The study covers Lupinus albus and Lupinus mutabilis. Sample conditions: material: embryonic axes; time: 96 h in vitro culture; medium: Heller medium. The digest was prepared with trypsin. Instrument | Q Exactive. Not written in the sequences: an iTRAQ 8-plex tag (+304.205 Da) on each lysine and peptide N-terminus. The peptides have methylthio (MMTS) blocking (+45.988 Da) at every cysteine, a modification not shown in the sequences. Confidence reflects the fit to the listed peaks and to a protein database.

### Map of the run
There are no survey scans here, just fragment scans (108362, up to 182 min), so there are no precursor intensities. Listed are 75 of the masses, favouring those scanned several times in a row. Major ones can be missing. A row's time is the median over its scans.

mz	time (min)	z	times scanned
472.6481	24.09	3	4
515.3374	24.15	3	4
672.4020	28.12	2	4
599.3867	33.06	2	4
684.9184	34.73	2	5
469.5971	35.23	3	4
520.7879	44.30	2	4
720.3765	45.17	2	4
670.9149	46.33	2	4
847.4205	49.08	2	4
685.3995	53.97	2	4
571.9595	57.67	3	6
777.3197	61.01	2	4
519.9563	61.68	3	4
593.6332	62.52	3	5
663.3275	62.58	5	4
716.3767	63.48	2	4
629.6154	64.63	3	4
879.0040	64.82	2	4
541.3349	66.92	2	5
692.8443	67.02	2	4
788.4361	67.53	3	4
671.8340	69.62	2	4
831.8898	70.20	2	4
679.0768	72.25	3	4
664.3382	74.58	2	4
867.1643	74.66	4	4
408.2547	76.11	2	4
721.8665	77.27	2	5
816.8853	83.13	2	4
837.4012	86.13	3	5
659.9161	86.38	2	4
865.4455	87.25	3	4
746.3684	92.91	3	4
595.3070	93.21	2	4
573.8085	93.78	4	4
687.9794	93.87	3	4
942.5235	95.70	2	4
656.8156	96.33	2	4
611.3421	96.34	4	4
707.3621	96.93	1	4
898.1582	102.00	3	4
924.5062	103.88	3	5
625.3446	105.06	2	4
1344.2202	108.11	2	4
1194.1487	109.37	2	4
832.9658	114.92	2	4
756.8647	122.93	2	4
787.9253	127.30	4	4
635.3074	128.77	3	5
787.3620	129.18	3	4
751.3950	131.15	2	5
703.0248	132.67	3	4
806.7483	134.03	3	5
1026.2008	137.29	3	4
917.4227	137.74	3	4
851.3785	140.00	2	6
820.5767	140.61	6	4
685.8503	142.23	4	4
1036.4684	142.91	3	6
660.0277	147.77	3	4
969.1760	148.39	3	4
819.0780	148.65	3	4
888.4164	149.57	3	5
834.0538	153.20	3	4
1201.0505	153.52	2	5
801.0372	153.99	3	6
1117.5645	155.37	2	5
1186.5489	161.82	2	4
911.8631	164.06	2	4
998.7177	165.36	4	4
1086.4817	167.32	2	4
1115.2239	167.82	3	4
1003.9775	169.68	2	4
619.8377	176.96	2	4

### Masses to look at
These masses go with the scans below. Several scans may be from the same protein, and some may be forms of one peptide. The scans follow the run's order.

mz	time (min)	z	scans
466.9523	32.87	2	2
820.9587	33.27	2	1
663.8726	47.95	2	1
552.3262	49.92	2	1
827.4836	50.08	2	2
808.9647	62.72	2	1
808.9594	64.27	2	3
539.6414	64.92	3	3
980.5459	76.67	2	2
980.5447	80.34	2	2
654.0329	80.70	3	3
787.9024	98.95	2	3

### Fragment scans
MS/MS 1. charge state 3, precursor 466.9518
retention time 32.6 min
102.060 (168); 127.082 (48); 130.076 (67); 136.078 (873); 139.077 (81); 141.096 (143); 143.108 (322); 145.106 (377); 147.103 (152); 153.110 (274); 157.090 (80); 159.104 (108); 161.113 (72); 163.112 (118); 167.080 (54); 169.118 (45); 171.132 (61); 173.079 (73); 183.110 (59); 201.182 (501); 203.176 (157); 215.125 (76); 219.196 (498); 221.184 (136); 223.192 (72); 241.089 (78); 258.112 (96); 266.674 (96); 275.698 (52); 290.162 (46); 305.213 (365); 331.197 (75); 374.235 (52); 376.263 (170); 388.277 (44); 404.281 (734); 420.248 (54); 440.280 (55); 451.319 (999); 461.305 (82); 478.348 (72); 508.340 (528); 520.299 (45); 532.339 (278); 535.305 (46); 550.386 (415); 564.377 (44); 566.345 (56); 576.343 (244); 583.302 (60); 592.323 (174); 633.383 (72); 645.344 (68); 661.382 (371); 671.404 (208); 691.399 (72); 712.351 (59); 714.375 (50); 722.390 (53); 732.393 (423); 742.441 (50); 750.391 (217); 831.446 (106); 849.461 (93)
Peptide call: VGDSSVVK [0.60]
Protein: a variant or close relative of Pyruvate kinase (Lalb_Chr02g0155241, A0A6A4R2M2, Lupinus albus), if the peptide is right
Peak assignments:
y2++: 275.698
whole tag: 305.213
b1: 404.281
y1: 451.319
b2: 461.305
y2: 550.386
b4-H2O: 645.344
b5: 750.391
b6-H2O: 831.446
b6: 849.461

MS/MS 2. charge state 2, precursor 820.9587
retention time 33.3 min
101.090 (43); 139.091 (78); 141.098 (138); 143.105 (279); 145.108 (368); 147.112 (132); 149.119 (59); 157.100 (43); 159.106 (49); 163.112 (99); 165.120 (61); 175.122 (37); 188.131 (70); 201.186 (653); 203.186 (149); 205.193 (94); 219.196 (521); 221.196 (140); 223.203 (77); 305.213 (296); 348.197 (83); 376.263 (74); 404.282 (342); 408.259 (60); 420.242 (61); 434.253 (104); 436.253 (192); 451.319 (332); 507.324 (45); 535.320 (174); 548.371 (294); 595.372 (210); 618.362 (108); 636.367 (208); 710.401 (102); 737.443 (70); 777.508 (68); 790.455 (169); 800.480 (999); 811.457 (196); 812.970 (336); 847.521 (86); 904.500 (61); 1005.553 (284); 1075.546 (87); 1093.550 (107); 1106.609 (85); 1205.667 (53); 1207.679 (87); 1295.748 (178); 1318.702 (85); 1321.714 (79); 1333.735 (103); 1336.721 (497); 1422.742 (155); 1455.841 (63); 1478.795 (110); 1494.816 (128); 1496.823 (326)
Peptide call: MVTPGSESPK [0.99]
Protein: Fructose-bisphosphate aldolase (Lalb_Chr20g0112181, A0A6A5NDE1, Lupinus albus)
Peak assignments:
whole tag: 305.213
a1: 408.259
b1: 436.253
y1: 451.319
a2: 507.324
b2: 535.320
y2: 548.371
b3-H2O: 618.362
b3: 636.367
y7: 1005.553
b8-H2O: 1075.546
b8: 1093.550
y8: 1106.609
y9: 1205.667

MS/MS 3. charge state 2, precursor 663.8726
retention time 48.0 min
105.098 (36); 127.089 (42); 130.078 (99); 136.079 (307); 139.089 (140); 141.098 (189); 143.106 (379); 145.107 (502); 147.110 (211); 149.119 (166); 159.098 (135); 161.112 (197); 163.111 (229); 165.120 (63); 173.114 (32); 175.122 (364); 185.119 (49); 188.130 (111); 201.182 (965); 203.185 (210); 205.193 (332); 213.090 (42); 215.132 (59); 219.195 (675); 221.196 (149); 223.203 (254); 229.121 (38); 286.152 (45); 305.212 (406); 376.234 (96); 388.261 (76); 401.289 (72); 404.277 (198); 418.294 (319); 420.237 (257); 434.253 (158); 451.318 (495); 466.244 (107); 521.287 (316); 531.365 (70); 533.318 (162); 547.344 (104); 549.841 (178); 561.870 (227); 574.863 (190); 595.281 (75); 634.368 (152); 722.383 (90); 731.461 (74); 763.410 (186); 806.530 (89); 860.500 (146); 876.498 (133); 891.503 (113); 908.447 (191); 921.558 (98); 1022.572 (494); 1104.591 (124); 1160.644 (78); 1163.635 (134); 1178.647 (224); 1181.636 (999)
Peptide call: IIAEEYQR as its M+1 isotope [0.45]
Protein: Annexin (Lalb_Chr04g0253161, A0A6A5M3F0, Lupinus albus), if the peptide is right
Peak assignments:
y1: 175.122
y2-NH3: 286.152
whole tag: 305.212
b1: 418.294
y3: 466.244
y4: 595.281
b4: 731.461
b5: 860.500
y7: 908.447

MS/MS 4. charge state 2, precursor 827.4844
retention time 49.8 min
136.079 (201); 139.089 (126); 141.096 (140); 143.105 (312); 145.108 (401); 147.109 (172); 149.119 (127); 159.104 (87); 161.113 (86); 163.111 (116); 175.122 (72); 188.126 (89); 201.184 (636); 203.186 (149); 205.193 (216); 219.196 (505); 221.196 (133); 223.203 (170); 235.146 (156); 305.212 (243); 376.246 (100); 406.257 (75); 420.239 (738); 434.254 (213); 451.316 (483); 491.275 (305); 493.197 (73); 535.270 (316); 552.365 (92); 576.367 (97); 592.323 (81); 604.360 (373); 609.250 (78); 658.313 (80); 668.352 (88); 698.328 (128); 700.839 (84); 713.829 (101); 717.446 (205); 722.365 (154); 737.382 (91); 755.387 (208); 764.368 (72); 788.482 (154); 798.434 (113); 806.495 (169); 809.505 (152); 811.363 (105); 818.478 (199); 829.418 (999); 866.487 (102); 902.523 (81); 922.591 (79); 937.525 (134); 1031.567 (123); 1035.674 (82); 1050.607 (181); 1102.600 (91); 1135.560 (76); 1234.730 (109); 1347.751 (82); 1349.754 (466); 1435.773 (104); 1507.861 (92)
Peptide call: DAILANEATK [0.99]
Protein: Annexin (Lalb_Chr04g0253161, A0A6A5M3F0, Lupinus albus)
Peak assignments:
whole tag: 305.212
b1: 420.239
y1: 451.316
b2: 491.275
y2: 552.365
a3: 576.367
b3: 604.360
b4: 717.446
b5: 788.482
precursor-H2O++: 818.478
y5: 866.487
b6: 902.523
y6: 937.525
b7: 1031.567
y7: 1050.607
b8: 1102.600
y9: 1234.730

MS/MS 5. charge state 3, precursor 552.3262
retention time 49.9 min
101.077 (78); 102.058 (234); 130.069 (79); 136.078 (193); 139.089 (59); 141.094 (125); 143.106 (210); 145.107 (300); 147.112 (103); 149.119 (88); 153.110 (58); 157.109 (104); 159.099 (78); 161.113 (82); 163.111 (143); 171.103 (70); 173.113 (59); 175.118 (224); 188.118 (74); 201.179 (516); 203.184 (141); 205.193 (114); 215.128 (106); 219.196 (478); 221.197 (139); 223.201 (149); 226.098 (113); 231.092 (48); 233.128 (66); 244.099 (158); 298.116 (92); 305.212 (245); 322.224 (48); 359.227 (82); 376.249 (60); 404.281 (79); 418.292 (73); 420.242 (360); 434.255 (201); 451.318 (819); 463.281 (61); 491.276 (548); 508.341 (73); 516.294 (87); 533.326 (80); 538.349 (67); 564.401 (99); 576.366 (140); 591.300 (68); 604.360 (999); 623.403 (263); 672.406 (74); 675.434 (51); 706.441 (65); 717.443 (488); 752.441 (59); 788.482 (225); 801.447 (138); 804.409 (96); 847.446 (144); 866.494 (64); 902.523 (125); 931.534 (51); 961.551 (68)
Peptide call: DAILANEATK as its M+1 isotope [0.99]
Protein: Annexin (Lalb_Chr04g0253161, A0A6A5M3F0, Lupinus albus)
Peak assignments:
whole tag: 305.212
b1: 420.242
y1: 451.318
a2: 463.281
b2: 491.276
a3: 576.366
b3: 604.360
y3: 623.403
b4: 717.443
y4: 752.441
b5: 788.482
y5: 866.494
b6: 902.523

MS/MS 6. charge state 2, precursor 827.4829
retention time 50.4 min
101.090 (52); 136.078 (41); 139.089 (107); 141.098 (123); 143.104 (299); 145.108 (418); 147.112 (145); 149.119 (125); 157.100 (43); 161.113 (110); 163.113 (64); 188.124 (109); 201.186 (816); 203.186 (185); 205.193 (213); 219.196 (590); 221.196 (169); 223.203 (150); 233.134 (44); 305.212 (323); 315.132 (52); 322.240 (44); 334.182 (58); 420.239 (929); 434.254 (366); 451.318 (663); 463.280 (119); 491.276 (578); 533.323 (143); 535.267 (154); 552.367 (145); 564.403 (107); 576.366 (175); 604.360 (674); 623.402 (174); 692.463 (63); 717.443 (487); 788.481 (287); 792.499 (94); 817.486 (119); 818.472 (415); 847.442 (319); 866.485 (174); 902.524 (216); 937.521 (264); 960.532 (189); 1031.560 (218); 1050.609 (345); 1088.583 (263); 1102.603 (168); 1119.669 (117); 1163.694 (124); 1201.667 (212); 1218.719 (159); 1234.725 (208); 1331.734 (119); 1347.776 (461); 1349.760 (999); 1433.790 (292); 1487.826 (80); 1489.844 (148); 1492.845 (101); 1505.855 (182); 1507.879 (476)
Same precursor as scan 4. The peaks in common include scan 4's b7, b8, y1, y2, y5, y6, y7 and y9.
Peptide call: DAILANEATK [0.99]
Protein: Annexin (Lalb_Chr04g0253161, A0A6A5M3F0, Lupinus albus)
Peak assignments:
whole tag: 305.212
ANE internal: 315.132
b1: 420.239
y1: 451.318
a2: 463.280
b2: 491.276
y2: 552.367
a3: 576.366
b3: 604.360
y3: 623.402
b4: 717.443
b5: 788.481
precursor-H2O++: 818.472
y5: 866.485
b6: 902.524
y6: 937.521
b7: 1031.560
y7: 1050.609
b8: 1102.603
y8: 1163.694
y9: 1234.725

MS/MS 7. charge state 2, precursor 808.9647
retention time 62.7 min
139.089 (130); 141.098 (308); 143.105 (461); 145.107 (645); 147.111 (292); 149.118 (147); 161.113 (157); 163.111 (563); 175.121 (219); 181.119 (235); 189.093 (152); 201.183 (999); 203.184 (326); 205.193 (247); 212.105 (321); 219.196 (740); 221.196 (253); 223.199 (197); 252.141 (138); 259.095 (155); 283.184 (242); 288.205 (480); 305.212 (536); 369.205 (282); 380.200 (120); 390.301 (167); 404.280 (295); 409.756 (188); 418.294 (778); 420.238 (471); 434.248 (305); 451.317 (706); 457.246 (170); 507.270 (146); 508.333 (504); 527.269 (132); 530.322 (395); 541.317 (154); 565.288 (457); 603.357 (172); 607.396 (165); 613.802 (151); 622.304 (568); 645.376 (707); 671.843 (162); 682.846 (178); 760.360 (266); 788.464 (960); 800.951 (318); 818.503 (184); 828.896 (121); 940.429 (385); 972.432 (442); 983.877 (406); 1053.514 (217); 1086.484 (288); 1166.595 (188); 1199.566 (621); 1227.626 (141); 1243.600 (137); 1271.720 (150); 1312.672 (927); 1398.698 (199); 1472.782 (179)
Peptide call: DSFGNDIIK [0.90]
Protein: Annexin (Lalb_Chr04g0253161, A0A6A5M3F0, Lupinus albus)
Peak assignments:
whole tag: 305.212
b1: 420.238
y1: 451.317
b2: 507.270
b6: 940.429
b7: 1053.514
b8: 1166.595

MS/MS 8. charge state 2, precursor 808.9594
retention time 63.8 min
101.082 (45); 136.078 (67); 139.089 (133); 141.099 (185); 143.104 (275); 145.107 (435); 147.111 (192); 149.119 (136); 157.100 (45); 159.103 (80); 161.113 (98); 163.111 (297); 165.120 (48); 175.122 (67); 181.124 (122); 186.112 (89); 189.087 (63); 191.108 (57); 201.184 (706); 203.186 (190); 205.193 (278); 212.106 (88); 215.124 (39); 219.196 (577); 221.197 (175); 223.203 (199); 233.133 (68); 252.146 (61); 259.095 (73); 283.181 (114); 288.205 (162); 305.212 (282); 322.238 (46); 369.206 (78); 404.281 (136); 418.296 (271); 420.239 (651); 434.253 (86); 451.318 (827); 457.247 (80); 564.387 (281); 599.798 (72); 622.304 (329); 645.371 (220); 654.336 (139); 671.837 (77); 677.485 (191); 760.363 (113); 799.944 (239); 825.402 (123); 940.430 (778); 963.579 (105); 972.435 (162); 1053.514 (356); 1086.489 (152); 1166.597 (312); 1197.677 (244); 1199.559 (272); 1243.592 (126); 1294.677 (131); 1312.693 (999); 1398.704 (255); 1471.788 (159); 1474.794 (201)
The same precursor as scan 7. The peaks in common include that scan's b1, b6, b7, b8 and y1.
Peptide call: DSFGNDIIK [0.98]
Protein: Annexin (Lalb_Chr04g0253161, A0A6A5M3F0, Lupinus albus)
Peak assignments:
whole tag: 305.212
b1: 420.239
y1: 451.318
b3: 654.336
y3: 677.485
b5: 825.402
b6: 940.430
y6: 963.579
b7: 1053.514
b8: 1166.597
y8: 1197.677

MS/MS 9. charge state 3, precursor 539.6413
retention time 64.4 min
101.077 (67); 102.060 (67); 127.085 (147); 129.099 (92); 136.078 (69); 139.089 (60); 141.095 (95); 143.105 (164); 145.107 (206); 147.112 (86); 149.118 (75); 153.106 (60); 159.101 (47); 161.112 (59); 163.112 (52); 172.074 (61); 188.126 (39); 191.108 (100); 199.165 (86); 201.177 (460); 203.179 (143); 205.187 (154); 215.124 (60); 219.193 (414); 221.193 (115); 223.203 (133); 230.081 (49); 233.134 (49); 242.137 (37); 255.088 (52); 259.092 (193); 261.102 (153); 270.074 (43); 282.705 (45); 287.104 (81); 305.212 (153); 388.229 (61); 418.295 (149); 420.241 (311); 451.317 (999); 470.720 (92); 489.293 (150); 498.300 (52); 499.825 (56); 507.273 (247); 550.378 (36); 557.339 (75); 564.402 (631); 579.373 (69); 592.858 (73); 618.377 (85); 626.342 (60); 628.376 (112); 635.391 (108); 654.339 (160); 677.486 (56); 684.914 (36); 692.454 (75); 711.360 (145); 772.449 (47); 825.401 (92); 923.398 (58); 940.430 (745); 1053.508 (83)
Same neutral mass as scan 8, in a different charge state. The peaks in common include scan 8's b1, b3, b5, b6, b7, y1 and y3.
Peptide call: DSFGNDIIK [0.99]
Protein: Annexin (Lalb_Chr04g0253161, A0A6A5M3F0, Lupinus albus)
Peak assignments:
y2++: 282.705
whole tag: 305.212
b1: 420.241
y1: 451.317
b2: 507.273
y2: 564.402
a3: 626.342
b3: 654.339
y3: 677.486
b4: 711.360
b5: 825.401
b6-NH3: 923.398
b6: 940.430
b7: 1053.508

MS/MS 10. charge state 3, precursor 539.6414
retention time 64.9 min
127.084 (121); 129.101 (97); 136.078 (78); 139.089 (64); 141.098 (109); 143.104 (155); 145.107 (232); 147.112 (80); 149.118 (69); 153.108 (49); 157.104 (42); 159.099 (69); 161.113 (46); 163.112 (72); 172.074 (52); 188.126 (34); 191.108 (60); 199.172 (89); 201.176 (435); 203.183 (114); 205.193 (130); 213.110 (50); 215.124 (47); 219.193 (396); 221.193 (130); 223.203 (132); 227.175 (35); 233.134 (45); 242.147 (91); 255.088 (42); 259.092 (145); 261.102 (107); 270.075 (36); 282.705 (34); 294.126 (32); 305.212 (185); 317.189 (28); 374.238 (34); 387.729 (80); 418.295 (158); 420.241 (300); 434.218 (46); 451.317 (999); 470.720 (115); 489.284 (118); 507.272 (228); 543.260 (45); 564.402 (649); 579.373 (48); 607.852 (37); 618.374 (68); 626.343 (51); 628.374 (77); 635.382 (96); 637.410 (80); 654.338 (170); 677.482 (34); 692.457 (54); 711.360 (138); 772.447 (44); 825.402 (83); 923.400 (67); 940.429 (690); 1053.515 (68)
Same precursor as scan 9. Shared peaks include that scan's b4, b5, b6, b7, y1, y2, y2++ and y3.
Peptide call: DSFGNDIIK [0.99]
Protein: Annexin (Lalb_Chr04g0253161, A0A6A5M3F0, Lupinus albus)
Peak assignments:
II internal: 227.175
y2++: 282.705
whole tag: 305.212
b1: 420.241
y1: 451.317
b2: 507.272
y2: 564.402
a3: 626.343
b3: 654.338
y3: 677.482
b4: 711.360
b5: 825.402
b6-NH3: 923.400
b6: 940.429
b7: 1053.515

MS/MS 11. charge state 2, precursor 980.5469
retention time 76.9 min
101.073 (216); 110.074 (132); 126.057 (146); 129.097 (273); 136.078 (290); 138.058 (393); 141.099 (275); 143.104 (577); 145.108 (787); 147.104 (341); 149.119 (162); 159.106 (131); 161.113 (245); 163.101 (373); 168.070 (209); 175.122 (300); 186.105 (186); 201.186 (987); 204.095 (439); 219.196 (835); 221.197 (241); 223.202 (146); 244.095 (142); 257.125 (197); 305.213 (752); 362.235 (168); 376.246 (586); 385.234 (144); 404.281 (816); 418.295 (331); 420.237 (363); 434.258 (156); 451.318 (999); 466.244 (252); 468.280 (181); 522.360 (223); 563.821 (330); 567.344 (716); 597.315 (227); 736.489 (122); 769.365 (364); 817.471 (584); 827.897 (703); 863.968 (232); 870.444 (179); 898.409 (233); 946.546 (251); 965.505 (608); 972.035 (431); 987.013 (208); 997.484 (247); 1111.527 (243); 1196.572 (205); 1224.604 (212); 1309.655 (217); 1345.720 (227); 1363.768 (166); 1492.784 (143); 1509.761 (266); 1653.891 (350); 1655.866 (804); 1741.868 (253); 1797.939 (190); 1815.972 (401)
Peptide call: YEGDEVNLTLAK [0.99]
Protein: Annexin (Lalb_Chr04g0253161, A0A6A5M3F0, Lupinus albus)
Peak assignments:
Imm-Y: 136.078
whole tag: 305.213
y1: 451.318
b1: 468.280
y2: 522.360
b2: 597.315
y4: 736.489
b4: 769.365
b5: 898.409
precursor-NH3++: 972.035
b6: 997.484
b7: 1111.527
b8: 1224.604
y10: 1363.768
b11: 1509.761

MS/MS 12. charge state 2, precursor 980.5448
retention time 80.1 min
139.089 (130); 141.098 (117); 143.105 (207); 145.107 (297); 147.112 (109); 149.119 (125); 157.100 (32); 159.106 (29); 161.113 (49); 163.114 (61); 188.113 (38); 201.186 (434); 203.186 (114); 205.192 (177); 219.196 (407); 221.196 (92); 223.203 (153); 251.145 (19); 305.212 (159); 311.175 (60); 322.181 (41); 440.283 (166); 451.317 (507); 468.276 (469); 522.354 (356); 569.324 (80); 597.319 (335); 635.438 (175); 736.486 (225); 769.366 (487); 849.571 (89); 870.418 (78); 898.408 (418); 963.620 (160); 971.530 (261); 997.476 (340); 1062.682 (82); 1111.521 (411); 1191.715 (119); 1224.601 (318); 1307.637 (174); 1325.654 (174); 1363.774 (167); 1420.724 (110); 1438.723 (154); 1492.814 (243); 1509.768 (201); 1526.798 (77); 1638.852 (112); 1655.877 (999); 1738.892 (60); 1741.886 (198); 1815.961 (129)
The same precursor as scan 11, but 3 min later. The peaks in common include that scan's b6, b7, b8, b11, y1, y2, y4 and y10.
Peptide call: YEGDEVNLTLAK [0.99]
Protein: Annexin (Lalb_Chr04g0253161, A0A6A5M3F0, Lupinus albus)
Peak assignments:
whole tag: 305.212
a1: 440.283
y1: 451.317
b1: 468.276
y2: 522.354
a2: 569.324
b2: 597.319
y3: 635.438
y4: 736.486
b4: 769.366
y5: 849.571
a5: 870.418
b5: 898.408
y6: 963.620
precursor-H2O++: 971.530
b6: 997.476
y7: 1062.682
b7: 1111.521
y8: 1191.715
b8: 1224.601
b9-H2O: 1307.637
b9: 1325.654
y10: 1363.774
b10-H2O: 1420.724
b10: 1438.723
y11: 1492.814
b11: 1509.768

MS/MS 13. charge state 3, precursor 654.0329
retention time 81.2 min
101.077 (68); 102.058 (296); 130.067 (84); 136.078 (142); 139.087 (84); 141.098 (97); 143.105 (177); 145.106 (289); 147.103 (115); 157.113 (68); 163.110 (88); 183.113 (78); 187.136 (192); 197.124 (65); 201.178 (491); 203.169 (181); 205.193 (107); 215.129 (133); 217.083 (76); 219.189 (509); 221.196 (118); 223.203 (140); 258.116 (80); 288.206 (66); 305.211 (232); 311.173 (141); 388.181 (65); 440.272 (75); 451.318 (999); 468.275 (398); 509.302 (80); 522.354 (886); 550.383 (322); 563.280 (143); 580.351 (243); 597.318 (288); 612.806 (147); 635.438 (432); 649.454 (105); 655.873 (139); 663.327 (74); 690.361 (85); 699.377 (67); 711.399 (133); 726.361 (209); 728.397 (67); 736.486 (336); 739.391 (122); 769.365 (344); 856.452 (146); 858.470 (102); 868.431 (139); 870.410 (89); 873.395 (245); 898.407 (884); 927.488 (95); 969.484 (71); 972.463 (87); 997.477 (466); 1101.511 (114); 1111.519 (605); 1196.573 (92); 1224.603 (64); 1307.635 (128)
The same neutral mass as scan 12, in a different charge state. Shared peaks include scan 12's b5, b6, b7, b8, y1, y2, y3 and y4.
Peptide call: YEGDEVNLTLAK [0.99]
Protein: Annexin (Lalb_Chr04g0253161, A0A6A5M3F0, Lupinus albus)
Peak assignments:
whole tag: 305.211
y1: 451.318
b1: 468.275
y2: 522.354
b2: 597.318
y3: 635.438
y4: 736.486
b4: 769.365
a5: 870.410
b5: 898.407
a6: 969.484
b6: 997.477
b7: 1111.519
b8: 1224.603
b9-H2O: 1307.635

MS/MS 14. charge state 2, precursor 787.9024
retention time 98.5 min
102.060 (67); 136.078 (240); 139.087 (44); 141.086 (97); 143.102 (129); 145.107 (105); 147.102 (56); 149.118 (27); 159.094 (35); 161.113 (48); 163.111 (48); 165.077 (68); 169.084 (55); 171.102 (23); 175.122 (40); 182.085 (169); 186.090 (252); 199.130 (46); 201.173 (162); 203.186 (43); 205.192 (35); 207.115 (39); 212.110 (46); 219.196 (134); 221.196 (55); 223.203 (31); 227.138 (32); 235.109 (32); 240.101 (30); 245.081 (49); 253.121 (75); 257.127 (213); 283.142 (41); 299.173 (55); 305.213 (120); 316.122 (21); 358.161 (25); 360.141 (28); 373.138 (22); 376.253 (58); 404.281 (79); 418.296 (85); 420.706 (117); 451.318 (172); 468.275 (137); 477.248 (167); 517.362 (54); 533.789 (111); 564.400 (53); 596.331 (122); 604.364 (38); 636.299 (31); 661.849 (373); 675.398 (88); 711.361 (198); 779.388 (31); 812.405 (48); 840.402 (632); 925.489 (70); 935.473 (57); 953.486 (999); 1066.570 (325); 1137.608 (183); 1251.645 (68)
Peptide call: YQDELIANAAY [0.99]
Protein: Fructose-bisphosphate aldolase (Lalb_Chr20g0112181, A0A6A5NDE1, Lupinus albus)
Peak assignments:
y2-H2O: 235.109
y2: 253.121
IAN internal: 299.173
whole tag: 305.213
DEL internal: 358.161
QDE internal: 373.138
b1: 468.275
b2: 596.331
b3: 711.361
precursor-NH3++: 779.388
a4: 812.405
b4: 840.402
a5: 925.489
b5-H2O: 935.473
b5: 953.486
b6: 1066.570
b7: 1137.608
b8: 1251.645

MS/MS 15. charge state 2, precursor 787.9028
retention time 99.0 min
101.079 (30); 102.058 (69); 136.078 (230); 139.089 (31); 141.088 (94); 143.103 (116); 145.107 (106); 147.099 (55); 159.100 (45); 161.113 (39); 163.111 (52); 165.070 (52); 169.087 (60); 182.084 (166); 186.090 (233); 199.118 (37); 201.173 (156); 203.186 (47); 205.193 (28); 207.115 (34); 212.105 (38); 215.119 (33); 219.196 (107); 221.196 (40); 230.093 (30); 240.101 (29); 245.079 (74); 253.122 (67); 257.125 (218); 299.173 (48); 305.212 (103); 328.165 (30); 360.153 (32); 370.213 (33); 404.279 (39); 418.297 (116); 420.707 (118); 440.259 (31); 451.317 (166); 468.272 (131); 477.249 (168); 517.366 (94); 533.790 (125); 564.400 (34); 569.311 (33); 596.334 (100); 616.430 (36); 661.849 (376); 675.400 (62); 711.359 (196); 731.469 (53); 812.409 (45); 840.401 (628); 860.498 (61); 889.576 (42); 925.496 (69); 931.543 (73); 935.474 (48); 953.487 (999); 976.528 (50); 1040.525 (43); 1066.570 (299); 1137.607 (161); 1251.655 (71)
The same precursor as scan 14. Recurring here: that scan's b1, b2, b3, b4, b5, b6, b7 and b8.
Peptide call: YQDELIANAAY [0.99]
Protein: Fructose-bisphosphate aldolase (Lalb_Chr20g0112181, A0A6A5NDE1, Lupinus albus)
Peak assignments:
DE internal: 245.079
ANA internal: 257.125
IAN internal: 299.173
whole tag: 305.212
b1: 468.272
b2: 596.334
b3: 711.359
a4: 812.409
b4: 840.401
a5: 925.496
b5-H2O: 935.474
b5: 953.487
b6: 1066.570
b7: 1137.607
b8: 1251.655

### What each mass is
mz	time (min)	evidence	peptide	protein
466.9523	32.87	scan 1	VGDSSVVK (uncertain)	a variant or close relative of Pyruvate kinase (A0A6A4R2M2), if the peptide is right
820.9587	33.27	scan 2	MVTPGSESPK	Fructose-bisphosphate aldolase (A0A6A5NDE1)
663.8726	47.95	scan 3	IIAEEYQR as its M+1 isotope (only a guess)	Annexin (A0A6A5M3F0), if the peptide is right
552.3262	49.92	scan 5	DAILANEATK as its M+1 isotope	Annexin (A0A6A5M3F0)
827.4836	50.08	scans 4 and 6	DAILANEATK	Annexin (A0A6A5M3F0)
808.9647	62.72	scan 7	DSFGNDIIK	Annexin (A0A6A5M3F0)
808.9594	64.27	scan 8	DSFGNDIIK	Annexin (A0A6A5M3F0)
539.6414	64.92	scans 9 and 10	DSFGNDIIK	Annexin (A0A6A5M3F0)
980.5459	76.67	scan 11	YEGDEVNLTLAK	Annexin (A0A6A5M3F0)
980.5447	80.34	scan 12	YEGDEVNLTLAK	Annexin (A0A6A5M3F0)
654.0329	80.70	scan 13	YEGDEVNLTLAK	Annexin (A0A6A5M3F0)
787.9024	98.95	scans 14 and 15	YQDELIANAAY	Fructose-bisphosphate aldolase (A0A6A5NDE1)

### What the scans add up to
- Scans 2, 14 and 15: 2 peptides of Fructose-bisphosphate aldolase (Lalb_Chr20g0112181, A0A6A5NDE1, Lupinus albus). These scans cover residues 8-18 and 228-237 of its 358 residues.
- Scans 4, 5, 6, 7, 8, 9, 10, 11, 12 and 13: 3 peptides of Annexin (Lalb_Chr04g0253161, A0A6A5M3F0, Lupinus albus). These scans cover residues 88-97, 158-169 and 210-218 of its 316 residues. Scan 3 may belong here too.